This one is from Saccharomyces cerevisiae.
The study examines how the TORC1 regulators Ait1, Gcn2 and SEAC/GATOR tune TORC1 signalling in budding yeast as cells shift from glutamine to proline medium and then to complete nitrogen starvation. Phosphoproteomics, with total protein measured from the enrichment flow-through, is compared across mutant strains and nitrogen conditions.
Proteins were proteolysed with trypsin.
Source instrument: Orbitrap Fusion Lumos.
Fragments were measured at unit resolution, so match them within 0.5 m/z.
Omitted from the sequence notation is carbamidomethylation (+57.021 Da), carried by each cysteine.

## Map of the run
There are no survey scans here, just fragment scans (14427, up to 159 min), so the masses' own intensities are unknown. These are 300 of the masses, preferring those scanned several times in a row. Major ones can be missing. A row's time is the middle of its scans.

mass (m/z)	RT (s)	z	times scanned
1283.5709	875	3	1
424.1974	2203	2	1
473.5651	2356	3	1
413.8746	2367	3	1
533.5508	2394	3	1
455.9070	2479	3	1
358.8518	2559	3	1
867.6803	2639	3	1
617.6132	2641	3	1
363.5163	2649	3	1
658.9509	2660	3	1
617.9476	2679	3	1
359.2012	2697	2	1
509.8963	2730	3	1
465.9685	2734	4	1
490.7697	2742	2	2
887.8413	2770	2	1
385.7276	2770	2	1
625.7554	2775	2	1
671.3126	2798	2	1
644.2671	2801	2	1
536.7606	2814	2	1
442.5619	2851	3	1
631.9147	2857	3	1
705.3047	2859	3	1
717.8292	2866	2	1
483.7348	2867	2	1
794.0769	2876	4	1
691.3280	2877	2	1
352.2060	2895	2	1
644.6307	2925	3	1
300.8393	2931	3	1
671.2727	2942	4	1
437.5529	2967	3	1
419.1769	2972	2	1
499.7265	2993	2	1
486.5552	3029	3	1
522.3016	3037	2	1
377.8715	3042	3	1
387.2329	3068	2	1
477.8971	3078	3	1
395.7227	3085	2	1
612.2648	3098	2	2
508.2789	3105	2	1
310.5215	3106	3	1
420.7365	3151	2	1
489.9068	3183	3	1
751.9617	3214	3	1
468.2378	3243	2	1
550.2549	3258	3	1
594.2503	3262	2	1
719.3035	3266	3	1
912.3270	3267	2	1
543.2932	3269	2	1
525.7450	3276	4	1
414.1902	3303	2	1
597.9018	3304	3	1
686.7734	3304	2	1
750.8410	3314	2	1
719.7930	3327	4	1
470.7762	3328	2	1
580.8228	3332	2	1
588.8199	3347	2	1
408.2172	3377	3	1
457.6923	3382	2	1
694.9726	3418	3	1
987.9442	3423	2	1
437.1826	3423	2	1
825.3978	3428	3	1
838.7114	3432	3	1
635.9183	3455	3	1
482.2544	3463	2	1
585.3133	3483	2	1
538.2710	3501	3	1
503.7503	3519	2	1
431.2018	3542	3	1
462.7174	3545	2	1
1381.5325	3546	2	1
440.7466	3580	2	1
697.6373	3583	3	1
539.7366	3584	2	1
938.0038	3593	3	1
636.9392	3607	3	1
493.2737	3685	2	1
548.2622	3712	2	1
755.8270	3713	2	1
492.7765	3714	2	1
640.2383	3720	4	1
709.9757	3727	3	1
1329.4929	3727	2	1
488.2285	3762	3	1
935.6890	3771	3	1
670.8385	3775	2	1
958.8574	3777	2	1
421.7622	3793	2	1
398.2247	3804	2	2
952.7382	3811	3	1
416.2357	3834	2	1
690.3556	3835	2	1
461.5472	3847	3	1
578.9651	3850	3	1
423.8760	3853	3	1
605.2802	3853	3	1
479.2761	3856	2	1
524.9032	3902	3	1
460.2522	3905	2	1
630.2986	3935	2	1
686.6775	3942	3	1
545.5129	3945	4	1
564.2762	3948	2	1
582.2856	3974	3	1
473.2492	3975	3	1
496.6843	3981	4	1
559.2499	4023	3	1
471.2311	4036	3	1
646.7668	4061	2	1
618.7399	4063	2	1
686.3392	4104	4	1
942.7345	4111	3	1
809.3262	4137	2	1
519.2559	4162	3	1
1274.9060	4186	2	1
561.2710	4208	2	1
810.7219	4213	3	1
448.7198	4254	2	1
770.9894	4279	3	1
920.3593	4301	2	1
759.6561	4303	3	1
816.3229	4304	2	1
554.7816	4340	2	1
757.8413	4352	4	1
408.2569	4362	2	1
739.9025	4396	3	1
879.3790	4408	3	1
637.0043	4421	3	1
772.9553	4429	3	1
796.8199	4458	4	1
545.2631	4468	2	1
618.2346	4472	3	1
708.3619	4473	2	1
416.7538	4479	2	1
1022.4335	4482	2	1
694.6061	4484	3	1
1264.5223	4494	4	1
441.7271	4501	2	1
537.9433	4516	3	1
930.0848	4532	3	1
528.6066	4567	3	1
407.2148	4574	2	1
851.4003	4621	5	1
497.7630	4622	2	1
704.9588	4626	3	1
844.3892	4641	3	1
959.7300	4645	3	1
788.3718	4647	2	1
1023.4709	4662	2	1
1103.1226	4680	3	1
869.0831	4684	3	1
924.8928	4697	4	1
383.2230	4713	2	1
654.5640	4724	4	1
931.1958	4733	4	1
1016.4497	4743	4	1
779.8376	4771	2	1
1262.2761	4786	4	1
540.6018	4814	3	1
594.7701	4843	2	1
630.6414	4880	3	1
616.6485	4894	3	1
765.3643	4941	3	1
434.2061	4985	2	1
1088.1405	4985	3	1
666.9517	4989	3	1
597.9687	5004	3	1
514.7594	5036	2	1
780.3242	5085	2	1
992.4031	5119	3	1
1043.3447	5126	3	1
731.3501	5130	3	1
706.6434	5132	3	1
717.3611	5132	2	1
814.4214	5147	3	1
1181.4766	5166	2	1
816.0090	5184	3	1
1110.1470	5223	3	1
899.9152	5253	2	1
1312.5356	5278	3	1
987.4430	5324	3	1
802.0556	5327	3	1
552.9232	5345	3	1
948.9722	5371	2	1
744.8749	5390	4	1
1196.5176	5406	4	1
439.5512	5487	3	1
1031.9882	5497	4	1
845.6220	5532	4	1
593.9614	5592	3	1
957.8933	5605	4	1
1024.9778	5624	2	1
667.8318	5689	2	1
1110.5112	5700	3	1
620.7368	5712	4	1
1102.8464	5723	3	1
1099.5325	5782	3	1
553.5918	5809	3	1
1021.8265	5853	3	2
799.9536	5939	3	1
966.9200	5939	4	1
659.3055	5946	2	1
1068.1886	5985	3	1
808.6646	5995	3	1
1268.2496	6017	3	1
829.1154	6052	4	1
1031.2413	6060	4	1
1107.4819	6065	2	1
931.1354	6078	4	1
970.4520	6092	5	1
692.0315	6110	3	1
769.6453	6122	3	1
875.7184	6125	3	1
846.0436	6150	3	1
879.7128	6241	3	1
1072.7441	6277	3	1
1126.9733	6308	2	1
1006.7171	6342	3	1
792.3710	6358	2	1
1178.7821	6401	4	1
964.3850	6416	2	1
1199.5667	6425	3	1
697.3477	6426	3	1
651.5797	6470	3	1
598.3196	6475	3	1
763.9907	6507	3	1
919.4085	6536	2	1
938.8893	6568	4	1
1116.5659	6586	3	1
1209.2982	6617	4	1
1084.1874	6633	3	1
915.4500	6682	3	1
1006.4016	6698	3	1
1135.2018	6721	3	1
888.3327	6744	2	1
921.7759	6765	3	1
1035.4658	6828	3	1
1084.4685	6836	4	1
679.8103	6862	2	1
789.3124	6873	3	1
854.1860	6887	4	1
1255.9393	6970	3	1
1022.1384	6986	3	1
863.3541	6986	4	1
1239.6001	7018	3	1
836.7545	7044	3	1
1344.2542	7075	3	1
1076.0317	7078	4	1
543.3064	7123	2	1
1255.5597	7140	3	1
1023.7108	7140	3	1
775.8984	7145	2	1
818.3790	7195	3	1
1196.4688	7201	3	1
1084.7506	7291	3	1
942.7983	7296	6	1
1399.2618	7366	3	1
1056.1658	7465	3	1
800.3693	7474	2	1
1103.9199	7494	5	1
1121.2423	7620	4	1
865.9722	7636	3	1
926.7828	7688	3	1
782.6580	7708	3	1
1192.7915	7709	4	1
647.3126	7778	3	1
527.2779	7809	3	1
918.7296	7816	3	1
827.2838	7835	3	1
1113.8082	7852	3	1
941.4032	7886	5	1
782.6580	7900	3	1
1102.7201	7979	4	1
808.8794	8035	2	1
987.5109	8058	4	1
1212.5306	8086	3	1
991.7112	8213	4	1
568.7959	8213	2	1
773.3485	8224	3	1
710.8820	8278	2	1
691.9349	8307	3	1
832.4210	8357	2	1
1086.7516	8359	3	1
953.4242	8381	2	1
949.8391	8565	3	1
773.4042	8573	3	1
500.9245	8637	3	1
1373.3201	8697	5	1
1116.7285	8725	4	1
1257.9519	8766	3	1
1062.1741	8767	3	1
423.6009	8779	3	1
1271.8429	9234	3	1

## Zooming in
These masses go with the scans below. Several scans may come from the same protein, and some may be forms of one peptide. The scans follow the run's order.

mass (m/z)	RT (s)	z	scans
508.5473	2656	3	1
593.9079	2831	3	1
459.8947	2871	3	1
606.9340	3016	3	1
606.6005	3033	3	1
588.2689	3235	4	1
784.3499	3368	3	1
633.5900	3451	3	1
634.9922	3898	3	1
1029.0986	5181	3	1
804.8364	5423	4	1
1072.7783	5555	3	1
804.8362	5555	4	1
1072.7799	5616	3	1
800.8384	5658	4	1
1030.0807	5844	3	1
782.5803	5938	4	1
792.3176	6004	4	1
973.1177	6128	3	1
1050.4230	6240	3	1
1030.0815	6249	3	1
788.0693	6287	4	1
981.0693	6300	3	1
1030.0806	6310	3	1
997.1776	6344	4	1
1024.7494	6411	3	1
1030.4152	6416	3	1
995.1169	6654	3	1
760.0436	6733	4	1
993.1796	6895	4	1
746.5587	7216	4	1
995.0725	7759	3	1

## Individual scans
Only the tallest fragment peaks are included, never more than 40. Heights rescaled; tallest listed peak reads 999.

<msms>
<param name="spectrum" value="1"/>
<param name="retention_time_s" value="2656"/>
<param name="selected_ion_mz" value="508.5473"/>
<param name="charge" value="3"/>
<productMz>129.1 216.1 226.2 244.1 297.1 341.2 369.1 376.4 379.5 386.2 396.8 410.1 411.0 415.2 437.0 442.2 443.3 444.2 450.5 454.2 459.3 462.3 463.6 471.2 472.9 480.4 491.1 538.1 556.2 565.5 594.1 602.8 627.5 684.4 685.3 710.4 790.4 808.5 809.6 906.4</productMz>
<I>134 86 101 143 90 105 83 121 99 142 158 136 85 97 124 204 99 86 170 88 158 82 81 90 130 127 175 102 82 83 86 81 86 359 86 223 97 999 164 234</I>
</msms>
Suggested sequence: NES[Phospho]SDNIGANTGHK, 0.65 / NESS[Phospho]DNIGANTGHK, 0.30
The fragments leave the site open.
Source protein: General amino acid permease AGP1 (AGP1, P25376)
Interpreted peaks for the first candidate: 129.1 [y1-H2O+], 216.1 [a2+], 244.1 [b2+], 341.2 [y3+], 442.2 [y4+], 556.2 [y5+], 627.5 [y6+], 684.4 [y7+], 685.3 [y7+ isotope]

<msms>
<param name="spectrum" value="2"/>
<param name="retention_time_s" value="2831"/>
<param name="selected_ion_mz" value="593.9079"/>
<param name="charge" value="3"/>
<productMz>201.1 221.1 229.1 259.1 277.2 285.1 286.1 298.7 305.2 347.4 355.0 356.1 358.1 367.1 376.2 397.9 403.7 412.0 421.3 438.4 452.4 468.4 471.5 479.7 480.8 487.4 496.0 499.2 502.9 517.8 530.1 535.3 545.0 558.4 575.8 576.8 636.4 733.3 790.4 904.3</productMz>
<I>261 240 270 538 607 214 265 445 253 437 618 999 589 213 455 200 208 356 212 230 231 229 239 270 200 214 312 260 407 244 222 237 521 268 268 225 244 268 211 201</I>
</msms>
Suggested sequence: TRT[Phospho]AAS[Phospho]AGNGPTDDGTK, 0.35 / T[Phospho]RTAAS[Phospho]AGNGPTDDGTK, 0.35 / T[Phospho]RT[Phospho]AASAGNGPTDDGTK, 0.10
The fragments leave the site open.
Source protein: Oxysterol-binding protein homolog 2 (OSH2, Q12451)
Interpreted peaks for the first candidate: 305.2 [y3+], 421.3 [b3-H2O+], 496.0 [b9++], 535.3 [y5+], 636.4 [y6+], 733.3 [y7+], 790.4 [y8+], 904.3 [y9+]

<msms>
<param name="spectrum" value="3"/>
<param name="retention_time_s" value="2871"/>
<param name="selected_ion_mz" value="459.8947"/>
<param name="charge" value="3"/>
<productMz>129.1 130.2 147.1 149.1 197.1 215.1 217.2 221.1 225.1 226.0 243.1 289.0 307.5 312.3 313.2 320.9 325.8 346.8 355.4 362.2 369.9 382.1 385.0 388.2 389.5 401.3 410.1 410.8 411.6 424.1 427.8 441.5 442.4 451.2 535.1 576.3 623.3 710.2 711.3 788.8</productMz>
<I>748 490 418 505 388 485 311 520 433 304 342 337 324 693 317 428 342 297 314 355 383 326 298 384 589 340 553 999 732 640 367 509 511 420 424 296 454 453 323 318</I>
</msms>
Suggested sequence: KKS[Phospho]PFSAQNYK, 0.85 / KKSPFS[Phospho]AQNYK, 0.15
The fragments leave the site open.
Source protein: Protein AIR1 (AIR1, P40507)
Interpreted peaks for the first candidate: 129.1 [b2++ or y1-H2O+], 147.1 [y1+], 312.3 [y5++], 346.8 [y6-H2O++], 424.1 [y3+ or b3+], 576.3 [y10-H3PO4++], 623.3 [y5+], 710.2 [y6+]

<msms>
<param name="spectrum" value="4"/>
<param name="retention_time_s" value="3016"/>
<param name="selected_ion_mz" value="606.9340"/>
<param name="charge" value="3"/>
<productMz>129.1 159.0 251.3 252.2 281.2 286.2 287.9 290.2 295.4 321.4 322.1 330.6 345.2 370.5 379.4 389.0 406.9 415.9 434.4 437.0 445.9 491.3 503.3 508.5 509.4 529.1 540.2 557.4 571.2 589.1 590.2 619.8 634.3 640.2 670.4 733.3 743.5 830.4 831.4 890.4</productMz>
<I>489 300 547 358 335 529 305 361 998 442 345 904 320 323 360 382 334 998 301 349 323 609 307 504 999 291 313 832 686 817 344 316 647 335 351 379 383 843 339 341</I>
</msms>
Suggested sequence: LHHNSVSDPVKSEDS[Phospho]S as its M+1 isotope, 0.40 / LHHNSVSDPVKS[Phospho]EDSS as its M+1 isotope, 0.30
The fragments leave the site open.
Source protein: Negative cofactor 2 complex subunit beta (NCB2, Q92317), if the peptide is right
Interpreted peaks for the first candidate: 251.3 [b2+], 290.2 [y3-H3PO4+], 295.4 [b5++], 445.9 [b8++], 589.1 [b5+], 590.2 [b5+ isotope], 634.3 [y6-H3PO4+], 733.3 [y7-H3PO4+], 890.4 [b8+]

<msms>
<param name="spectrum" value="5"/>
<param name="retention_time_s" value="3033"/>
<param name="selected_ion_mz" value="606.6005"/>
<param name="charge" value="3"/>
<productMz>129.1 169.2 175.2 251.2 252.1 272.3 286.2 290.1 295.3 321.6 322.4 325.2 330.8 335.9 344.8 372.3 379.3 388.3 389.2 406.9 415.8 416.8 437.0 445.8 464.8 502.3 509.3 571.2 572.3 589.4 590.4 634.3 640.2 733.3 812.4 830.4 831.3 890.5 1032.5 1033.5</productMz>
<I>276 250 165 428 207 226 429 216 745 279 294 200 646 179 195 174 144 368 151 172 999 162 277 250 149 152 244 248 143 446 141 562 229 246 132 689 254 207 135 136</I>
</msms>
Suggested sequence: LHHNSVSDPVKS[Phospho]EDSS, 0.50 / LHHNSVSDPVKSEDS[Phospho]S, 0.25 / LHHNSVSDPVKSEDSS[Phospho], 0.20
The fragments leave the site open.
Source protein: Negative cofactor 2 complex subunit beta (NCB2, Q92317)
Interpreted peaks for the first candidate: 175.2 [y2-H2O+], 251.2 [b2+], 290.1 [y3-H2O+], 295.3 [b5++], 344.8 [b6++], 388.3 [b3+], 415.8 [y8-H3PO4++], 445.8 [b8++], 464.8 [y8++], 502.3 [b4+], 571.2 [b5-H2O+], 589.4 [b5+], 590.4 [b5+ isotope], 634.3 [y6-H3PO4+], 733.3 [y7-H3PO4+], 831.3 [y7+], 890.5 [b8+], 1032.5 [y10-H3PO4+]

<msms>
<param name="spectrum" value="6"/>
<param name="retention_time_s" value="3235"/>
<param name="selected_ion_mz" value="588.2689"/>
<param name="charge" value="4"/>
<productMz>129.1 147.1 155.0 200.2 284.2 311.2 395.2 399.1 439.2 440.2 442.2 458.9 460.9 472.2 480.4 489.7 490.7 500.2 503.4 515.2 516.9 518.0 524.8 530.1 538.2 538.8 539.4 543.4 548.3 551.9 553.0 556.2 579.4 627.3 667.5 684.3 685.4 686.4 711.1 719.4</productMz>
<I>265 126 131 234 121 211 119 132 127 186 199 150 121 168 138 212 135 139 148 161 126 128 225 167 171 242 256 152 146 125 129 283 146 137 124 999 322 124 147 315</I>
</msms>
Suggested sequence: QAQELEKNESS[Phospho]DNIGANTGHK, 0.60 / QAQELEKNES[Phospho]SDNIGANTGHK, 0.30
The fragments leave the site open.
Source protein: General amino acid permease AGP1 (AGP1, P25376)
Interpreted peaks for the first candidate: 129.1 [y1-H2O+], 147.1 [y1+], 200.2 [b2+], 284.2 [y2+], 311.2 [b3-NH3+], 439.2 [b4-H2O+], 440.2 [b4-NH3+], 442.2 [y4+], 556.2 [y5+], 579.4 [b10++], 627.3 [y6+], 684.3 [y7+], 685.4 [y7+ isotope]

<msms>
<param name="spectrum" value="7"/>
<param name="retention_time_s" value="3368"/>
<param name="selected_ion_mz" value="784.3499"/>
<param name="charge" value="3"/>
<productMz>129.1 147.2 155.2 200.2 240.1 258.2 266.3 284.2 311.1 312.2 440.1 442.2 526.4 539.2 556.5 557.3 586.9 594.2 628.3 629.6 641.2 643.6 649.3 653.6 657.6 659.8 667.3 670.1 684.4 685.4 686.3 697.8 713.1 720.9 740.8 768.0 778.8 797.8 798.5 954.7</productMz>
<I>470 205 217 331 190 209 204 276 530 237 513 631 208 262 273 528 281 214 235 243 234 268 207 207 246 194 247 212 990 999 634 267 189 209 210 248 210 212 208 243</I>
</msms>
Suggested sequence: QAQELEKNES[Phospho]SDNIGAN[Deamidated]TGHK, 0.85
Source protein: General amino acid permease AGP1 (AGP1, P25376)
Interpreted peaks: 129.1 [y1-H2O+], 147.2 [y1+], 200.2 [b2+], 284.2 [y2+], 311.1 [b3-NH3+], 442.2 [y4+], 539.2 [y5-H2O+], 557.3 [y5+], 628.3 [y6+], 641.2 [y12++], 667.3 [y7-H2O+], 685.4 [y7+], 798.5 [y8+]

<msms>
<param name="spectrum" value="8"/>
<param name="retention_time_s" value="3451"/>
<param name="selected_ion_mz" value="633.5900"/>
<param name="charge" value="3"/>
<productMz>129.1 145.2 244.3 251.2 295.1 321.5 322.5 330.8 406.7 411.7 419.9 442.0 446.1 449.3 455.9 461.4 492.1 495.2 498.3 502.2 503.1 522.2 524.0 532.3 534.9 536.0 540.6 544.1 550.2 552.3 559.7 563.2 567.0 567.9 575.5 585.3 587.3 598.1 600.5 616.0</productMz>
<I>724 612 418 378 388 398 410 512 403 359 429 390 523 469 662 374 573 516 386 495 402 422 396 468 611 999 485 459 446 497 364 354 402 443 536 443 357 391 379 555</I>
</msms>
Suggested sequence: unassigned

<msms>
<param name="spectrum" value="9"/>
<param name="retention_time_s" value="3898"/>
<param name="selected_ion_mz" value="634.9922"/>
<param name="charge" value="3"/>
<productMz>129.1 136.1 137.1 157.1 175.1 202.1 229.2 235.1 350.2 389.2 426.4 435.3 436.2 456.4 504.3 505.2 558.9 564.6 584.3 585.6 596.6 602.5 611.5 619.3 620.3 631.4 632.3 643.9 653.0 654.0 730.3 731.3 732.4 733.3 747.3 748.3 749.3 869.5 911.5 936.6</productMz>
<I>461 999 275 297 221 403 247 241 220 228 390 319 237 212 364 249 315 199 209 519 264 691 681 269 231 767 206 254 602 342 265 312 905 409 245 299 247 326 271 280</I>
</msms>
Suggested sequence: LDGSKT[Phospho]PVGVHTGSALQR, 0.75 / LDGS[Phospho]KTPVGVHTGSALQR, 0.15
The fragments leave the site open.
Source protein: Oxysterol-binding protein homolog 2 (OSH2, Q12451)
Interpreted peaks for the first candidate: 157.1 [y1-H2O+], 175.1 [y1+], 229.2 [b2+], 435.3 [y8++], 558.9 [y16+++], 584.3 [b6-H3PO4+], 602.5 [p-H3PO4+++], 611.5 [y12++], 631.4 [y6+], 632.3 [y6+ isotope], 653.0 [y13-H3PO4++], 732.4 [y7+], 733.3 [y7+ isotope], 869.5 [y8+], 936.6 [b10-H3PO4+]

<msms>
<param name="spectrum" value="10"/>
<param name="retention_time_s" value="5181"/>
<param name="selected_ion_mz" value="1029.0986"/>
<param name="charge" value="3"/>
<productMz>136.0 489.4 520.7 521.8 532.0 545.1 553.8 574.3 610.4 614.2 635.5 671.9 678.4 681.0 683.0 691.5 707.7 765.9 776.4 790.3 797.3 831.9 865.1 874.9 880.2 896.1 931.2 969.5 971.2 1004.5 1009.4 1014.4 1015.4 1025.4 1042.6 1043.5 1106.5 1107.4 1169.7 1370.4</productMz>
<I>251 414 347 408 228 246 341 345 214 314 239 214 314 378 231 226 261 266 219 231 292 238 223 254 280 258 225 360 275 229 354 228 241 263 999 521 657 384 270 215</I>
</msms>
Suggested sequence: S[Phospho]DEEHTFETADAGSSATYPM[Oxidation]QCSALRK, 0.65 / SDEEHT[Phospho]FETADAGSSATYPM[Oxidation]QCSALRK, 0.10
The fragments leave the site open.
Source protein: Eukaryotic translation initiation factor 5A-1 (HYP2, P23301), if the peptide is right
Interpreted peaks for the first candidate: 136.0 [imm. Y], 553.8 [y9++], 574.3 [y5+], 614.2 [b10++], 635.5 [y10++], 671.9 [b11++ or y19-H2O+++], 707.7 [b12++], 1009.4 [y8+], 1106.5 [y9+], 1107.4 [y9+ isotope], 1370.4 [y11+]

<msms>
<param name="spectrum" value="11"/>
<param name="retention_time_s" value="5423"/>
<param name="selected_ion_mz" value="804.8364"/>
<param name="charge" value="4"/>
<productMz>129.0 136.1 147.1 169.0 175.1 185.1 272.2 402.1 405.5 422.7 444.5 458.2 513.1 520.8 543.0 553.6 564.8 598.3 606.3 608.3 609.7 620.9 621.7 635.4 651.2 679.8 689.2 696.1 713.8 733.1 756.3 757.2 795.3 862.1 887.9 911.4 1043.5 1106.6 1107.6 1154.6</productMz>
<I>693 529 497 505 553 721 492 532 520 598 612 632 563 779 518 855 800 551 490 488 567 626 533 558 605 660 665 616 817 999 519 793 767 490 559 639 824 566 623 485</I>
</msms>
Suggested sequence: MSDEEHTFETADAGSS[Phospho]ATYPM[Oxidation]QCSALRK, 0.25 / MS[Phospho]DEEHTFETADAGSSATYPM[Oxidation]QCSALRK, 0.20 / MSDEEHTFETADAGS[Phospho]SATYPM[Oxidation]QCSALRK, 0.20 / MSDEEHT[Phospho]FETADAGSSATYPM[Oxidation]QCSALRK, 0.10
The fragments leave the site open.
Source protein: Eukaryotic translation initiation factor 5A-1 (HYP2, P23301), if the peptide is right
Interpreted peaks for the first candidate: 129.0 [y1-H2O+], 136.1 [imm. Y], 147.1 [y1+], 733.1 [b13++], 1106.6 [y9+]

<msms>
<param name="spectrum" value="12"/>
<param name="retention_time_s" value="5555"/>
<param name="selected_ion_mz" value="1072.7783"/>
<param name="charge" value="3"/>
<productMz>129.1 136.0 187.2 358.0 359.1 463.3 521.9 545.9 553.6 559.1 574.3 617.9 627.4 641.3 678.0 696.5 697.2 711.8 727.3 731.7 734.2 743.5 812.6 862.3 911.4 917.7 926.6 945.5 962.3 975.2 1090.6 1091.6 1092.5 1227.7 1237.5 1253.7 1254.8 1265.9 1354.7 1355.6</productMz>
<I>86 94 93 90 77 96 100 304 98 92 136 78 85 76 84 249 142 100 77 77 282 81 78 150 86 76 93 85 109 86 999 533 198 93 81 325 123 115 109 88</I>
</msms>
Suggested sequence: M[Oxidation]S[Phospho]DEEHTFETADAGSSATYPMQCSALRK, 0.65 / M[Oxidation]SDEEHT[Phospho]FETADAGSSATYPMQCSALRK, 0.10 / M[Oxidation]SDEEHTFET[Phospho]ADAGSSATYPMQCSALRK, 0.05
The fragments leave the site open.
Source protein: Eukaryotic translation initiation factor 5A-1 (HYP2, P23301), if the peptide is right
Interpreted peaks for the first candidate: 129.1 [y1-H2O+], 136.0 [imm. Y], 545.9 [y9++], 559.1 [b4+], 574.3 [y5+], 627.4 [y10++], 678.0 [y11++], 696.5 [b12-H3PO4++], 727.3 [b6-H3PO4+], 731.7 [b13-H3PO4++], 734.2 [y6+], 862.3 [y7+], 975.2 [b8-H3PO4+], 1090.6 [y9+], 1091.6 [y9+ isotope], 1253.7 [y10+], 1254.8 [y10+ isotope], 1354.7 [y11+], 1355.6 [y11+ isotope]

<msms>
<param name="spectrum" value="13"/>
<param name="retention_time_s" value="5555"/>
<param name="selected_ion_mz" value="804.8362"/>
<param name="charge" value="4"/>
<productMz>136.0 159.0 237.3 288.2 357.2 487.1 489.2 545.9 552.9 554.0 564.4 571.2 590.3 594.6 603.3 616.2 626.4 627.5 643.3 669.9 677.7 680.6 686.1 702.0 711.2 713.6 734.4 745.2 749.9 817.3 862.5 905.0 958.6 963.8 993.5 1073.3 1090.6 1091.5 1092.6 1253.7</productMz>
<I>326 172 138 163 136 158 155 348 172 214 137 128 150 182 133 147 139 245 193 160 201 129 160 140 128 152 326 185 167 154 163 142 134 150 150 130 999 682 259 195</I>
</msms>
Suggested sequence: M[Oxidation]S[Phospho]DEEHTFETADAGSSATYPMQCSALRK, 0.30 / M[Oxidation]SDEEHTFETADAGS[Phospho]SATYPMQCSALRK, 0.20 / M[Oxidation]SDEEHTFETADAGSS[Phospho]ATYPMQCSALRK, 0.15 / M[Oxidation]SDEEHTFET[Phospho]ADAGSSATYPMQCSALRK, 0.15
The fragments leave the site open.
Source protein: Eukaryotic translation initiation factor 5A-1 (HYP2, P23301), if the peptide is right
Interpreted peaks for the first candidate: 136.0 [imm. Y], 545.9 [y9++], 552.9 [b9-H3PO4++ or y15+++], 603.3 [b10-H3PO4++], 627.5 [y10++], 713.6 [y12++], 734.4 [y6+], 745.2 [b12++], 862.5 [y7+], 993.5 [y8+], 1073.3 [b8+], 1090.6 [y9+], 1091.5 [y9+ isotope], 1253.7 [y10+]

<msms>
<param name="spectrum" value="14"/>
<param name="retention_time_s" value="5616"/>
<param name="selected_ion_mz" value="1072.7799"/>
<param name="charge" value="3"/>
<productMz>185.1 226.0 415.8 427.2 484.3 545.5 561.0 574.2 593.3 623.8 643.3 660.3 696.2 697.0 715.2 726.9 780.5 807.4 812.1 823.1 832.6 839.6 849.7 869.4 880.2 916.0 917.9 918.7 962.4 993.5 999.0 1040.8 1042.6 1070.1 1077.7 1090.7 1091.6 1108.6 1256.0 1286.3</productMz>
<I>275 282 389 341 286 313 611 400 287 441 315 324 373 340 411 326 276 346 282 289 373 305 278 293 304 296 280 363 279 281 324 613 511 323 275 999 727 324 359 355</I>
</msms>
Suggested sequence: M[Oxidation]SDEEHTFETADAGSS[Phospho]ATYPMQCSALRK, 0.15 / M[Oxidation]SDEEHTFET[Phospho]ADAGSSATYPMQCSALRK, 0.10 / M[Oxidation]SDEEHTFETADAGS[Phospho]SATYPMQCSALRK, 0.10 / M[Oxidation]SDEEHTFETADAGSSAT[Phospho]YPMQCSALRK, 0.10
The fragments leave the site open.
Source protein: Eukaryotic translation initiation factor 5A-1 (HYP2, P23301), if the peptide is right
Interpreted peaks for the first candidate: 574.2 [y5+], 993.5 [y8+], 999.0 [y19-H3PO4++], 1090.7 [y9+], 1091.6 [y9+ isotope], 1256.0 [y23-H3PO4++]

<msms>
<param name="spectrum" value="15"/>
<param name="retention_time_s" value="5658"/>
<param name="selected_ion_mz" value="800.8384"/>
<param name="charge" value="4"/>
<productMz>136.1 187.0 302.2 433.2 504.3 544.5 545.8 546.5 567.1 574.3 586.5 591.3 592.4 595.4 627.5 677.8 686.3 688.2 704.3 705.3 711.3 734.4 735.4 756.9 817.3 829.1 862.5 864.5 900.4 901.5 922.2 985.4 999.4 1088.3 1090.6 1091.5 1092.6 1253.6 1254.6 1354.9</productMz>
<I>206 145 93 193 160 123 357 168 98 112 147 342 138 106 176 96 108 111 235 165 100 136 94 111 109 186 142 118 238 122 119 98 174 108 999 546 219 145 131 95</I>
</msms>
Suggested sequence: MS[Phospho]DEEHTFETADAGSSATYPMQCSALRK, 0.45 / MSDEEHT[Phospho]FETADAGSSATYPMQCSALRK, 0.30 / MSDEEHTFET[Phospho]ADAGSSATYPMQCSALRK, 0.15
The fragments leave the site open.
Source protein: Eukaryotic translation initiation factor 5A-1 (HYP2, P23301)
Interpreted peaks for the first candidate: 136.1 [imm. Y], 545.8 [y9++], 574.3 [y5+], 595.4 [b10-H3PO4++], 627.5 [y10++], 677.8 [y11++], 688.2 [b12-H3PO4++], 711.3 [b6-H3PO4+], 734.4 [y6+], 756.9 [y13++], 829.1 [y15++], 862.5 [y7+], 864.5 [y16++], 922.2 [y17++], 1088.3 [b9-H3PO4+], 1090.6 [y9+], 1091.5 [y9+ isotope], 1253.6 [y10+], 1254.6 [y10+ isotope], 1354.9 [y11+]

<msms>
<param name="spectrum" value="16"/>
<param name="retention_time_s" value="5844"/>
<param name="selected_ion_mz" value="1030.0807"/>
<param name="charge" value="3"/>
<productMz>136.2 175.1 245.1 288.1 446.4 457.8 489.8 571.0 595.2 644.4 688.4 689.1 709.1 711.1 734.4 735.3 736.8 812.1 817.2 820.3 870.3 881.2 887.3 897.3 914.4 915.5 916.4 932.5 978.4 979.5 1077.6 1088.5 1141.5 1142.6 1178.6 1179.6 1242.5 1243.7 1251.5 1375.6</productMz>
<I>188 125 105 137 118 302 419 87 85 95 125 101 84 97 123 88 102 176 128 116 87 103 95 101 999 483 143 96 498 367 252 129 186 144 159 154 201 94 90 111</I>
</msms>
Suggested sequence: MS[Phospho]DEEHTFETADAGSSATYPM[Oxidation]QCSALR, 0.65 / MSDEEHT[Phospho]FETADAGSSATYPM[Oxidation]QCSALR, 0.25 / MSDEEHTFET[Phospho]ADAGSSATYPM[Oxidation]QCSALR, 0.05
The fragments leave the site open.
Source protein: Eukaryotic translation initiation factor 5A-1 (HYP2, P23301)
Interpreted peaks for the first candidate: 136.2 [imm. Y], 175.1 [y1+], 288.1 [y2+], 446.4 [y4+], 489.8 [y8++], 595.2 [b10-H3PO4++], 644.4 [b10++], 688.4 [b12-H3PO4++], 711.1 [b6-H3PO4+], 734.4 [y6+], 978.4 [y8+], 979.5 [y8+ isotope], 1088.5 [b9-H3PO4+], 1141.5 [y9+], 1142.6 [y9+ isotope], 1242.5 [y10+], 1243.7 [y10+ isotope], 1375.6 [b12-H3PO4+]

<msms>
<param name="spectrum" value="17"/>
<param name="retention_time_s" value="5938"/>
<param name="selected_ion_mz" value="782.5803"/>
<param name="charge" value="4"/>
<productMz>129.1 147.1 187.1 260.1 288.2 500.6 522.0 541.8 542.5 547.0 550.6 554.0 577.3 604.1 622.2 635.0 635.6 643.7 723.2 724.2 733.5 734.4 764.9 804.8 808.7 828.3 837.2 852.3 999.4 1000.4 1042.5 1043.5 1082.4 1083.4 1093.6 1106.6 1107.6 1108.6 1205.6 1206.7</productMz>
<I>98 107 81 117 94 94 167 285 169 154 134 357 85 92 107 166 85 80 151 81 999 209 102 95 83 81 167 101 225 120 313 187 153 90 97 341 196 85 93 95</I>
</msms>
Suggested sequence: [Acetyl]-S[Phospho]DEEHTFETADAGSSATYPM[Oxidation]QCSALRK, 0.70 / [Acetyl]-SDEEHT[Phospho]FETADAGSSATYPM[Oxidation]QCSALRK, 0.15 / [Acetyl]-SDEEHTFET[Phospho]ADAGSSATYPM[Oxidation]QCSALRK, 0.05
The fragments leave the site open.
Source protein: Eukaryotic translation initiation factor 5A-1 (HYP2, P23301)
Interpreted peaks for the first candidate: 129.1 [y1-H2O+], 147.1 [y1+], 500.6 [b8-H3PO4++], 550.6 [b9-H3PO4++], 554.0 [y9++], 622.2 [b5-H3PO4+], 635.6 [y10++ or b10++], 643.7 [b11-H3PO4++], 723.2 [b6-H3PO4+], 724.2 [b6-H3PO4+ isotope], 764.9 [y13++], 808.7 [y14++], 837.2 [y15++], 999.4 [b8-H3PO4+], 1000.4 [b8-H3PO4+ isotope], 1106.6 [y9+], 1107.6 [y9+ isotope]

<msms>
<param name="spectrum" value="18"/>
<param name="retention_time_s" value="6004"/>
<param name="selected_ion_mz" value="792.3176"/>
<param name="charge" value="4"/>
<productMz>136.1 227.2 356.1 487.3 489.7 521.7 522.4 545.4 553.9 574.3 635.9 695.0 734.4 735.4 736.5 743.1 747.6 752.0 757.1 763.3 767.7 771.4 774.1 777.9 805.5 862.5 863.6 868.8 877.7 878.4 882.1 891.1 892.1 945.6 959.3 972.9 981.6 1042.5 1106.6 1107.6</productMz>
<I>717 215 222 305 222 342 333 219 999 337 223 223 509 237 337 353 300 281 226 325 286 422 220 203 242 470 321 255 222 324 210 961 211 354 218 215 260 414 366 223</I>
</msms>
Suggested sequence: S[Phospho]DEEHTFETADAGSS[Phospho]ATYPM[Oxidation]QCSALRK as its M+1 isotope, 0.20 / S[Phospho]DEEHTFETADAGSSAT[Phospho]YPM[Oxidation]QCSALRK as its M+1 isotope, 0.15 / S[Phospho]DEEHTFETADAGS[Phospho]SATYPM[Oxidation]QCSALRK as its M+1 isotope, 0.15 / SDEEHT[Phospho]FETADAGSS[Phospho]ATYPM[Oxidation]QCSALRK as its M+1 isotope, 0.05
The fragments leave the site open.
Source protein: Eukaryotic translation initiation factor 5A-1 (HYP2, P23301), if the peptide is right
Interpreted peaks for the first candidate: 136.1 [imm. Y], 487.3 [y4+], 553.9 [y9++], 574.3 [y5+], 734.4 [y6+], 735.4 [y6+ isotope], 747.6 [y20+++], 767.7 [p-H3PO4++++], 862.5 [y7+], 863.6 [y7+ isotope], 981.6 [b18-H3PO4++], 1106.6 [y9+], 1107.6 [y9+ isotope]

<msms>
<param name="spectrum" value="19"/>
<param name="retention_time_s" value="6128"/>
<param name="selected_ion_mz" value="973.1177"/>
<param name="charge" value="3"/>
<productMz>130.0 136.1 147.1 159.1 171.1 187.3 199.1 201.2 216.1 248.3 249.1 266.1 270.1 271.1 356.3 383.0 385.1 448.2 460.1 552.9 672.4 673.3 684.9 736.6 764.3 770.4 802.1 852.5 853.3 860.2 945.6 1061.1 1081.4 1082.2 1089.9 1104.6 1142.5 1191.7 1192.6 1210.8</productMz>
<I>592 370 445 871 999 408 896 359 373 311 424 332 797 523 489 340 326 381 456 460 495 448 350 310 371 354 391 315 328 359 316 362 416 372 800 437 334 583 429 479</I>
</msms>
Suggested sequence: WTIGS[Phospho]DTESSREPSISPNENTTSITK, 0.20 / WTIGSDTESSREPS[Phospho]ISPNENTTSITK, 0.15 / WTIGSDTESS[Phospho]REPSISPNENTTSITK, 0.15 / WTIGSDTES[Phospho]SREPSISPNENTTSITK, 0.15
The fragments leave the site open.
Source protein: Putative ATP-dependent RNA helicase ECM32 (ECM32, P32644), if the peptide is right
Interpreted peaks for the first candidate: 147.1 [y1+], 159.1 [imm. W], 248.3 [y2+], 448.2 [y4+], 552.9 [y10++], 764.3 [y7+], 1089.9 [y20++], 1104.6 [y10+], 1191.7 [y11+], 1192.6 [y11+ isotope]

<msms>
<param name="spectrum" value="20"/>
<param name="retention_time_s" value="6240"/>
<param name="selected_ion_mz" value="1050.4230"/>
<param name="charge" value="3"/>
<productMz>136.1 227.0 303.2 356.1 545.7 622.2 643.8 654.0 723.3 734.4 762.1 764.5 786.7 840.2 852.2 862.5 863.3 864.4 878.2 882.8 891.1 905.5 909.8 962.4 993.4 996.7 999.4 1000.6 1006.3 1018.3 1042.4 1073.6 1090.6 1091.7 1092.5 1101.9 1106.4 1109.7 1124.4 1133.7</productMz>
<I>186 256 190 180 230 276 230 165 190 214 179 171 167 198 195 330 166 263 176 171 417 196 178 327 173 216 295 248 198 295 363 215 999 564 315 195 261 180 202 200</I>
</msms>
Suggested sequence: S[Phospho]DEEHTFET[Phospho]ADAGSSATYPMQCSALRK, 0.25 / S[Phospho]DEEHT[Phospho]FETADAGSSATYPMQCSALRK, 0.25 / SDEEHT[Phospho]FET[Phospho]ADAGSSATYPMQCSALRK, 0.05 / S[Phospho]DEEHTFETADAGSS[Phospho]ATYPMQCSALRK, 0.05
The fragments leave the site open.
Source protein: Eukaryotic translation initiation factor 5A-1 (HYP2, P23301), if the peptide is right
Interpreted peaks for the first candidate: 136.1 [imm. Y], 303.2 [y2+], 734.4 [y6+], 862.5 [y7+], 863.3 [y7+ isotope], 864.4 [y16++], 962.4 [y26-H3PO4+++], 993.4 [y8+], 1073.6 [y9-NH3+], 1090.6 [y9+], 1091.7 [y9+ isotope]

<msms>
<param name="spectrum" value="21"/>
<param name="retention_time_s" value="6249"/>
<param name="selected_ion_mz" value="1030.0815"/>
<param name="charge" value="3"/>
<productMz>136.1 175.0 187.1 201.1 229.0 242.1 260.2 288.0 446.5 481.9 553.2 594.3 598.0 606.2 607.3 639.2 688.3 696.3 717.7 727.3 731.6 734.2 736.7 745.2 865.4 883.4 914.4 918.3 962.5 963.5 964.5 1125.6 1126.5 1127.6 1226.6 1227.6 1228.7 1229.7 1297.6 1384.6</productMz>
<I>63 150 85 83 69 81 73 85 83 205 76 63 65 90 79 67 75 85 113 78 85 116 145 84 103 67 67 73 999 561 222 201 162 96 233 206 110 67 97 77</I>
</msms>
Suggested sequence: M[Oxidation]S[Phospho]DEEHTFETADAGSSATYPMQCSALR, 0.60 / M[Oxidation]SDEEHT[Phospho]FETADAGSSATYPMQCSALR, 0.20 / M[Oxidation]SDEEHTFET[Phospho]ADAGSSATYPMQCSALR, 0.15
The fragments leave the site open.
Source protein: Eukaryotic translation initiation factor 5A-1 (HYP2, P23301)
Interpreted peaks for the first candidate: 136.1 [imm. Y], 175.0 [y1+], 288.0 [y2+], 446.5 [y4+], 481.9 [y8++], 606.2 [y5+], 639.2 [b11-H3PO4++], 688.3 [b5+], 696.3 [b12-H3PO4++], 731.6 [b13-H3PO4++], 734.2 [y6+], 736.7 [y13++], 745.2 [b12++], 865.4 [y7+], 962.5 [y8+], 963.5 [y8+ isotope], 1125.6 [y9+], 1126.5 [y9+ isotope], 1226.6 [y10+], 1227.6 [y10+ isotope], 1297.6 [y11+], 1384.6 [y12+]

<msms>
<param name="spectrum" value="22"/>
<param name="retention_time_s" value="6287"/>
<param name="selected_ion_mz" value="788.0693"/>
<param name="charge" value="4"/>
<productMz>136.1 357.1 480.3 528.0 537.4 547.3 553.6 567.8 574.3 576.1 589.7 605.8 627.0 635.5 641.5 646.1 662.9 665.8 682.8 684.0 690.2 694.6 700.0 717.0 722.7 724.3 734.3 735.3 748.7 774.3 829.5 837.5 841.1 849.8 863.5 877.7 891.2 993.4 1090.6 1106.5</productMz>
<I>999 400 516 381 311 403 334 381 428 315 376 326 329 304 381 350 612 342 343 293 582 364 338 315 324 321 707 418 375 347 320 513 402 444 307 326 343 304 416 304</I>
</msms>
Suggested sequence: S[Phospho]DEEHTFETADAGSS[Phospho]ATYPMQCSALRK, 0.15 / S[Phospho]DEEHTFETADAGS[Phospho]SATYPMQCSALRK, 0.10 / SDEEHT[Phospho]FETADAGSS[Phospho]ATYPMQCSALRK, 0.10 / S[Phospho]DEEHTFETADAGSSAT[Phospho]YPMQCSALRK, 0.10
The fragments leave the site open.
Source protein: Eukaryotic translation initiation factor 5A-1 (HYP2, P23301), if the peptide is right
Interpreted peaks for the first candidate: 136.1 [imm. Y], 574.3 [y5+], 734.3 [y6+], 735.3 [y6+ isotope], 993.4 [y8+], 1090.6 [y9+]

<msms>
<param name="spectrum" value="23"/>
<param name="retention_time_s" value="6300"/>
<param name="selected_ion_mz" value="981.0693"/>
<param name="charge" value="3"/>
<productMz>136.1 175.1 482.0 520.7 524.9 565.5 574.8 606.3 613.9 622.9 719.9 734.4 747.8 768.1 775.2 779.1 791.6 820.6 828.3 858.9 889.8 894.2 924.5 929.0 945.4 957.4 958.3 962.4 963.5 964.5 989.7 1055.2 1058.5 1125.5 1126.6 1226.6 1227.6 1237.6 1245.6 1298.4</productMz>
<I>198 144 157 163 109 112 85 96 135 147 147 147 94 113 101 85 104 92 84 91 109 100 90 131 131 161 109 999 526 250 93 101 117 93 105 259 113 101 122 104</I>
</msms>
Suggested sequence: S[Phospho]DEEHTFETADAGSSATYPMQCSALR, 0.60 / SDEEHT[Phospho]FETADAGSSATYPMQCSALR, 0.35
The fragments leave the site open.
Source protein: Eukaryotic translation initiation factor 5A-1 (HYP2, P23301)
Interpreted peaks for the first candidate: 136.1 [imm. Y], 175.1 [y1+], 482.0 [y8++], 565.5 [b10-H3PO4++], 606.3 [y5+], 613.9 [y10++], 622.9 [b11-H3PO4++], 734.4 [y6+], 779.1 [b6+ or b14++], 828.3 [b7-H3PO4+], 945.4 [y8-NH3+], 957.4 [b8-H3PO4+], 958.3 [b8-H3PO4+ isotope], 962.4 [y8+], 963.5 [y8+ isotope], 1058.5 [b9-H3PO4+], 1125.5 [y9+], 1226.6 [y10+], 1227.6 [y10+ isotope]

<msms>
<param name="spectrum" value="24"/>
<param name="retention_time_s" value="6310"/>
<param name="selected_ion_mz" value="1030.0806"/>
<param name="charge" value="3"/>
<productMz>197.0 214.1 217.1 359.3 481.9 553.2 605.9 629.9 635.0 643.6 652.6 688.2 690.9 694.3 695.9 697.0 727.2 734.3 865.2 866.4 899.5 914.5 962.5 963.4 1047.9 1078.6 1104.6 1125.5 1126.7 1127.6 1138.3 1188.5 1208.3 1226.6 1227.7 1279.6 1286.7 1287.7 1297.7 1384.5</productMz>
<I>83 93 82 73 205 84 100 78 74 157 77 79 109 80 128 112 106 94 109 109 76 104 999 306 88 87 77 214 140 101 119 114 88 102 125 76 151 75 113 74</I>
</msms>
Suggested sequence: M[Oxidation]S[Phospho]DEEHTFETADAGSSATYPMQCSALR, 0.85 / M[Oxidation]SDEEHT[Phospho]FETADAGSSATYPMQCSALR, 0.10
The fragments leave the site open.
Source protein: Eukaryotic translation initiation factor 5A-1 (HYP2, P23301)
Interpreted peaks for the first candidate: 217.1 [b2-H3PO4+], 359.3 [y3+], 481.9 [y8++], 553.2 [b9-H3PO4++], 652.6 [b10++], 688.2 [b5+], 727.2 [b6-H3PO4+], 734.3 [y6+], 865.2 [y7+], 962.5 [y8+], 963.4 [y8+ isotope], 1125.5 [y9+], 1126.7 [y9+ isotope], 1226.6 [y10+], 1279.6 [y11-H2O+], 1297.7 [y11+], 1384.5 [y12+]

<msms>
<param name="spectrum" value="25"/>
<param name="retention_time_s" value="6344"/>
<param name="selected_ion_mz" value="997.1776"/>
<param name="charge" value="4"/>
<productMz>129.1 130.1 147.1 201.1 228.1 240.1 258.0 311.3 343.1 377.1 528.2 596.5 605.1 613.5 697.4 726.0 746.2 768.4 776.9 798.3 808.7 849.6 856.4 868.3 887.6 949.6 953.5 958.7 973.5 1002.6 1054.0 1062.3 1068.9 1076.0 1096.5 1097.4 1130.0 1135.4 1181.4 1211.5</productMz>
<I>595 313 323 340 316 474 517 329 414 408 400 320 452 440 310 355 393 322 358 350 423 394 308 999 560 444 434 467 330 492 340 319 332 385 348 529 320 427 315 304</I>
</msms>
Suggested sequence: unidentified

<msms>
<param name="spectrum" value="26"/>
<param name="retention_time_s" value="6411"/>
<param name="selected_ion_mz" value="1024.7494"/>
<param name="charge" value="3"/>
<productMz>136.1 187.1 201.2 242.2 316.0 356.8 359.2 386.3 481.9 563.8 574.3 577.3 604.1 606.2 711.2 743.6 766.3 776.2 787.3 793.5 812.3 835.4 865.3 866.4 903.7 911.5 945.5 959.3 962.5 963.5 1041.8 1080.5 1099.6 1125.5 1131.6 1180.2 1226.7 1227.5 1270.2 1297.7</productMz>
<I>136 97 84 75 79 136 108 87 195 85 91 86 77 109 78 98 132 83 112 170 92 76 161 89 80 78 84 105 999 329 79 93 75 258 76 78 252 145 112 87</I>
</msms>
Against scan 24, this peptide measures about 15.99 Da lighter. Shared peaks include that scan's y3+, y7+, y8+, y8++, y9+, y10+ and y11+.
Suggested sequence: MS[Phospho]DEEHTFETADAGSSATYPMQCSALR, 0.65 / MSDEEHTFETADAGS[Phospho]SATYPMQCSALR, 0.10 / MSDEEHTFETADAGSS[Phospho]ATYPMQCSALR, 0.10 / MSDEEHT[Phospho]FETADAGSSATYPMQCSALR, 0.05
The fragments leave the site open.
Source protein: Eukaryotic translation initiation factor 5A-1 (HYP2, P23301)
Interpreted peaks for the first candidate: 136.1 [imm. Y], 201.2 [b2-H3PO4+], 316.0 [b3-H3PO4+], 359.2 [y3+], 481.9 [y8++], 606.2 [y5+], 711.2 [b6-H3PO4+], 812.3 [b7-H3PO4+], 865.3 [y7+], 866.4 [y7+ isotope], 945.5 [y8-NH3+], 959.3 [b8-H3PO4+], 962.5 [y8+], 963.5 [y8+ isotope], 1125.5 [y9+], 1226.7 [y10+], 1227.5 [y10+ isotope], 1297.7 [y11+]

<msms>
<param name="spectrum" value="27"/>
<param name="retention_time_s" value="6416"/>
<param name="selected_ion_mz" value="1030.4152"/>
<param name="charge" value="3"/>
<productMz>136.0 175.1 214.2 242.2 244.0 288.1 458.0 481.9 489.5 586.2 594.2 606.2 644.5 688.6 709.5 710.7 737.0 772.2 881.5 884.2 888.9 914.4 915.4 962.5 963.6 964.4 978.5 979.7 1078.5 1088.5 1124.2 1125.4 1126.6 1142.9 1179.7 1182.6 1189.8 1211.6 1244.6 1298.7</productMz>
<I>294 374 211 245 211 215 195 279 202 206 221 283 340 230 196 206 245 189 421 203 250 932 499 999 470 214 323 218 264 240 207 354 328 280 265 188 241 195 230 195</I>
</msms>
Suggested sequence: M[Oxidation]S[Phospho]DEEHTFETADAGSSATYPMQCSALR as its M+1 isotope, 0.50 / MS[Phospho]DEEHTFETADAGSSATYPM[Oxidation]QCSALR as its M+1 isotope, 0.05
The fragments leave the site open.
Source protein: Eukaryotic translation initiation factor 5A-1 (HYP2, P23301), if the peptide is right
Interpreted peaks for the first candidate: 136.0 [imm. Y], 175.1 [y1+], 288.1 [y2+], 481.9 [y8++], 606.2 [y5+], 962.5 [y8+], 963.6 [y8+ isotope], 1125.4 [y9+]

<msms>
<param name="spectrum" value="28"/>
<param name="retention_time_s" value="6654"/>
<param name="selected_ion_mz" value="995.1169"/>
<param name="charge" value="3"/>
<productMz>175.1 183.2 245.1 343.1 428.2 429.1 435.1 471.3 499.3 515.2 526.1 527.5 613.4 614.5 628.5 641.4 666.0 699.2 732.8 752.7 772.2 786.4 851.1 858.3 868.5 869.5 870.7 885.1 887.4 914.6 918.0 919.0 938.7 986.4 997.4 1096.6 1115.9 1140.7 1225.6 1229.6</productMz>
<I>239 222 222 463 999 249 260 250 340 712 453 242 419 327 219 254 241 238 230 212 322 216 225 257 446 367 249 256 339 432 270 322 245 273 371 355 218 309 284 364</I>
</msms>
Suggested sequence: RADQGPQDEVEATQMNDLTSAISPSS[Phospho]R, 0.50 / RADQGPQDEVEATQMNDLTSAISPS[Phospho]SR, 0.40
The fragments leave the site open.
Source protein: General amino acid permease AGP1 (AGP1, P25376)
Interpreted peaks for the first candidate: 175.1 [y1+], 428.2 [y4-H3PO4+], 435.1 [b8++], 471.3 [b4+], 499.3 [b9++], 515.2 [y5-H3PO4+], 526.1 [y4+], 613.4 [y5+], 628.5 [y6-H3PO4+], 699.2 [b13++], 786.4 [y8-H3PO4+], 868.5 [b8+], 997.4 [b9+], 1096.6 [b10+], 1115.9 [y20++], 1225.6 [b11+], 1229.6 [b23++]

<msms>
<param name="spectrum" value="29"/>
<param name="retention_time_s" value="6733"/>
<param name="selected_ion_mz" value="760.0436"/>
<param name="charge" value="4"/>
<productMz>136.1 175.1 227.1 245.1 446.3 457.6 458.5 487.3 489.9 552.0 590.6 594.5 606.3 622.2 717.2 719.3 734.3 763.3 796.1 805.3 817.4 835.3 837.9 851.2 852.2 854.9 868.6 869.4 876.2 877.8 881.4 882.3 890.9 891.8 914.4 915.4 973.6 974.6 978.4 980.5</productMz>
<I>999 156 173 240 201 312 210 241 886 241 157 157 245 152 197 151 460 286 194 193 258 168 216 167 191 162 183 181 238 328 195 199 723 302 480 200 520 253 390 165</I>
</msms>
Suggested sequence: S[Phospho]DEEHTFETADAGS[Phospho]SATYPM[Oxidation]QCSALR, 0.15 / S[Phospho]DEEHTFETADAGSS[Phospho]ATYPM[Oxidation]QCSALR, 0.15 / S[Phospho]DEEHT[Phospho]FETADAGSSATYPM[Oxidation]QCSALR, 0.10 / S[Phospho]DEEHTFET[Phospho]ADAGSSATYPM[Oxidation]QCSALR, 0.10
The fragments leave the site open.
Source protein: Eukaryotic translation initiation factor 5A-1 (HYP2, P23301), if the peptide is right
Interpreted peaks for the first candidate: 136.1 [imm. Y], 175.1 [y1+], 446.3 [y4+], 489.9 [y8++], 606.3 [y5+], 734.3 [y6+], 876.2 [y23+++], 881.4 [y7+], 978.4 [y8+]

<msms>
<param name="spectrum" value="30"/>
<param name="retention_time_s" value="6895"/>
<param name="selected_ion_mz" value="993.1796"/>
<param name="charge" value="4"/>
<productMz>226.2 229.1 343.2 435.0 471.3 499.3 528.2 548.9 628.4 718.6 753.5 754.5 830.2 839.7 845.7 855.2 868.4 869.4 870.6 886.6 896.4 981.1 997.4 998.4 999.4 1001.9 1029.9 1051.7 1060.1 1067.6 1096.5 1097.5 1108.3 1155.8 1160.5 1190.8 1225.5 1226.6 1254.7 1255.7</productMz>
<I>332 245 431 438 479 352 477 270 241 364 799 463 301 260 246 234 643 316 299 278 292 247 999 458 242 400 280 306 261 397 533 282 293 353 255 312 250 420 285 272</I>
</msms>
Suggested sequence: RADQGPQDEVEATQMNDLTS[Phospho]AIS[Phospho]PSS[Phospho]RQAQELEK, 0.15 / RADQGPQDEVEATQMNDLTS[Phospho]AIS[Phospho]PS[Phospho]SRQAQELEK, 0.15 / RADQGPQDEVEATQMNDLT[Phospho]SAIS[Phospho]PSS[Phospho]RQAQELEK, 0.05 / RADQGPQDEVEATQMNDLT[Phospho]SAIS[Phospho]PS[Phospho]SRQAQELEK, 0.05
The fragments leave the site open.
Source protein: General amino acid permease AGP1 (AGP1, P25376), if the peptide is right
Interpreted peaks for the first candidate: 343.2 [b3+], 435.0 [b8++], 471.3 [b4+], 499.3 [b9++], 528.2 [b5+], 548.9 [b10++], 628.4 [y5-H2O+ or y10++], 753.5 [b7+], 754.5 [b7+ isotope], 868.4 [b8+], 869.4 [b8+ isotope], 997.4 [b9+], 998.4 [b9+ isotope], 1051.7 [y18-H3PO4++], 1096.5 [b10+], 1097.5 [b10+ isotope], 1160.5 [b21-H2O++], 1225.5 [b11+], 1254.7 [y11-H3PO4+], 1255.7 [y11-H3PO4+ isotope]

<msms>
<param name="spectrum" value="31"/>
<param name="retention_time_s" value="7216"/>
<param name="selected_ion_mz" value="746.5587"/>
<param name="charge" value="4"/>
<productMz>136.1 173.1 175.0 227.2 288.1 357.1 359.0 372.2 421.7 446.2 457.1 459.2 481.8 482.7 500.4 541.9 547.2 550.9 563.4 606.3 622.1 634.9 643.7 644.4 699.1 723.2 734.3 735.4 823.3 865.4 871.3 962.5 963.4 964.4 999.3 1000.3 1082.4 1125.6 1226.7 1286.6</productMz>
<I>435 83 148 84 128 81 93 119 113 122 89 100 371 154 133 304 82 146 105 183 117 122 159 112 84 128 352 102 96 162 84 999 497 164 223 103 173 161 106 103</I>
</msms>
Against scan 24, this peptide measures about 105.01 Da lighter. Recurring here: scan 24's y6+, y7+, y8+ and y8++.
Suggested sequence: [Acetyl]-S[Phospho]DEEHTFETADAGSSATYPMQCSALR, 0.60 / [Acetyl]-SDEEHT[Phospho]FETADAGSSATYPMQCSALR, 0.30
The fragments leave the site open.
Source protein: Eukaryotic translation initiation factor 5A-1 (HYP2, P23301)
Interpreted peaks for the first candidate: 136.1 [imm. Y], 175.0 [y1+], 288.1 [y2+], 446.2 [y4+], 481.8 [y8++], 500.4 [b8-H3PO4++], 550.9 [b9-H3PO4++], 563.4 [y9++], 606.3 [y5+], 643.7 [b11-H3PO4++], 723.2 [b6-H3PO4+], 734.3 [y6+], 735.4 [y6+ isotope], 865.4 [y7+], 962.5 [y8+], 963.4 [y8+ isotope], 999.3 [b8-H3PO4+], 1000.3 [b8-H3PO4+ isotope], 1082.4 [y20++], 1125.6 [b20++ or y9+]

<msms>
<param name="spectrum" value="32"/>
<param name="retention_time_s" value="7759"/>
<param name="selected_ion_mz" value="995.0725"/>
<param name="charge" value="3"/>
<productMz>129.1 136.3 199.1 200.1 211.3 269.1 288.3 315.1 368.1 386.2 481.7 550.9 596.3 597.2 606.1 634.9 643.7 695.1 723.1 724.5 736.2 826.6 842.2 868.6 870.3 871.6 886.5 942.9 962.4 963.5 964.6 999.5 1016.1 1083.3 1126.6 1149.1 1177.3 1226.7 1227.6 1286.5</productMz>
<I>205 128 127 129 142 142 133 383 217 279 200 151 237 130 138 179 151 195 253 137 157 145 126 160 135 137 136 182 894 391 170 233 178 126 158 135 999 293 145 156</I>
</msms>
Suggested sequence: [Acetyl]-S[Phospho]DEEHTFETADAGSSATYPMQCSALR, 0.60 / [Acetyl]-SDEEHT[Phospho]FETADAGSSATYPMQCSALR, 0.25
The fragments leave the site open.
Source protein: Eukaryotic translation initiation factor 5A-1 (HYP2, P23301)
Interpreted peaks for the first candidate: 136.3 [imm. Y], 288.3 [y2+], 481.7 [y8++], 550.9 [b9-H3PO4++], 606.1 [y5+], 643.7 [b11-H3PO4++], 723.1 [b6-H3PO4+], 736.2 [y13++], 870.3 [b7-H3PO4+ or b16-H2O++], 999.5 [b8-H3PO4+ or y19-H2O++], 1226.7 [y10+], 1227.6 [y10+ isotope], 1286.5 [b11-H3PO4+]

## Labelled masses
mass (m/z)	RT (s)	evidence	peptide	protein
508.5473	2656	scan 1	NES[Phospho]SDNIGANTGHK (site uncertain)	AGP1
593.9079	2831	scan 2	TRT[Phospho]AAS[Phospho]AGNGPTDDGTK (site uncertain)	OSH2
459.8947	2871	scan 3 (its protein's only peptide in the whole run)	KKS[Phospho]PFSAQNYK (site uncertain)	AIR1 (rests on one peptide)
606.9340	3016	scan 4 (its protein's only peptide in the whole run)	LHHNSVSDPVKSEDS[Phospho]S as its M+1 isotope (only a guess)	NCB2, if the peptide is right (rests on one peptide)
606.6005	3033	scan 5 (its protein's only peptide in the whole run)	LHHNSVSDPVKS[Phospho]EDSS (site uncertain)	NCB2 (rests on one peptide)
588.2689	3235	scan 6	QAQELEKNESS[Phospho]DNIGANTGHK (site uncertain)	AGP1
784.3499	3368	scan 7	QAQELEKNES[Phospho]SDNIGAN[Deamidated]TGHK	AGP1
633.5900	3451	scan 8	not assigned	-
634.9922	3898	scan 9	LDGSKT[Phospho]PVGVHTGSALQR (site uncertain)	OSH2
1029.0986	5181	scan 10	S[Phospho]DEEHTFETADAGSSATYPM[Oxidation]QCSALRK (uncertain)	HYP2, if the peptide is right
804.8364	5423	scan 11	MSDEEHTFETADAGSS[Phospho]ATYPM[Oxidation]QCSALRK (only a guess)	HYP2, if the peptide is right
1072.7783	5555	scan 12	M[Oxidation]S[Phospho]DEEHTFETADAGSSATYPMQCSALRK (uncertain)	HYP2, if the peptide is right
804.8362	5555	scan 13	M[Oxidation]S[Phospho]DEEHTFETADAGSSATYPMQCSALRK (only a guess)	HYP2, if the peptide is right
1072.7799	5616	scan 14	M[Oxidation]SDEEHTFETADAGSS[Phospho]ATYPMQCSALRK (only a guess)	HYP2, if the peptide is right
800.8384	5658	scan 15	MS[Phospho]DEEHTFETADAGSSATYPMQCSALRK (site uncertain)	HYP2
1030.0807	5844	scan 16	MS[Phospho]DEEHTFETADAGSSATYPM[Oxidation]QCSALR (site uncertain)	HYP2
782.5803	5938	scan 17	[Acetyl]-S[Phospho]DEEHTFETADAGSSATYPM[Oxidation]QCSALRK (site uncertain)	HYP2
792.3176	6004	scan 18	S[Phospho]DEEHTFETADAGSS[Phospho]ATYPM[Oxidation]QCSALRK as its M+1 isotope (only a guess)	HYP2, if the peptide is right
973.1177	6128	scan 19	WTIGS[Phospho]DTESSREPSISPNENTTSITK (only a guess)	ECM32, if the peptide is right
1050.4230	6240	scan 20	S[Phospho]DEEHTFET[Phospho]ADAGSSATYPMQCSALRK (only a guess)	HYP2, if the peptide is right
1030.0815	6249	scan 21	M[Oxidation]S[Phospho]DEEHTFETADAGSSATYPMQCSALR (site uncertain)	HYP2
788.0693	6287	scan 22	S[Phospho]DEEHTFETADAGSS[Phospho]ATYPMQCSALRK (only a guess)	HYP2, if the peptide is right
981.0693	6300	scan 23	S[Phospho]DEEHTFETADAGSSATYPMQCSALR (site uncertain)	HYP2
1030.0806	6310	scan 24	M[Oxidation]S[Phospho]DEEHTFETADAGSSATYPMQCSALR (site uncertain)	HYP2
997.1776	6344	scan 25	not assigned	-
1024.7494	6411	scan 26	MS[Phospho]DEEHTFETADAGSSATYPMQCSALR (site uncertain)	HYP2
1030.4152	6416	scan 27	M[Oxidation]S[Phospho]DEEHTFETADAGSSATYPMQCSALR as its M+1 isotope (only a guess)	HYP2, if the peptide is right
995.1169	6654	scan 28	RADQGPQDEVEATQMNDLTSAISPSS[Phospho]R (site uncertain)	AGP1
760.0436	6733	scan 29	S[Phospho]DEEHTFETADAGS[Phospho]SATYPM[Oxidation]QCSALR (only a guess)	HYP2, if the peptide is right
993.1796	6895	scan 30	RADQGPQDEVEATQMNDLTS[Phospho]AIS[Phospho]PSS[Phospho]RQAQELEK (only a guess)	AGP1, if the peptide is right
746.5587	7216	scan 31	[Acetyl]-S[Phospho]DEEHTFETADAGSSATYPMQCSALR (site uncertain)	HYP2
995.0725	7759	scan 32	[Acetyl]-S[Phospho]DEEHTFETADAGSSATYPMQCSALR (site uncertain)	HYP2

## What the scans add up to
- Scans 1, 6, 7 and 28: 3 peptides of General amino acid permease AGP1 (AGP1, P25376). These scans cover residues 65-112 of its 633 residues. Scan 30 may belong here too.
- Scans 2 and 9: 2 peptides of Oxysterol-binding protein homolog 2 (OSH2, Q12451). These scans cover residues 483-500 and 1146-1162 of its 1283 residues.
- Scans 15, 16, 17, 21, 23, 24, 26, 31 and 32: 4 peptides of Eukaryotic translation initiation factor 5A-1 (HYP2, P23301). These scans cover residues 1-28 of its 157 residues. Scans 10, 11, 12, 13, 14, 18, 20, 22, 27 and 29 may belong here too.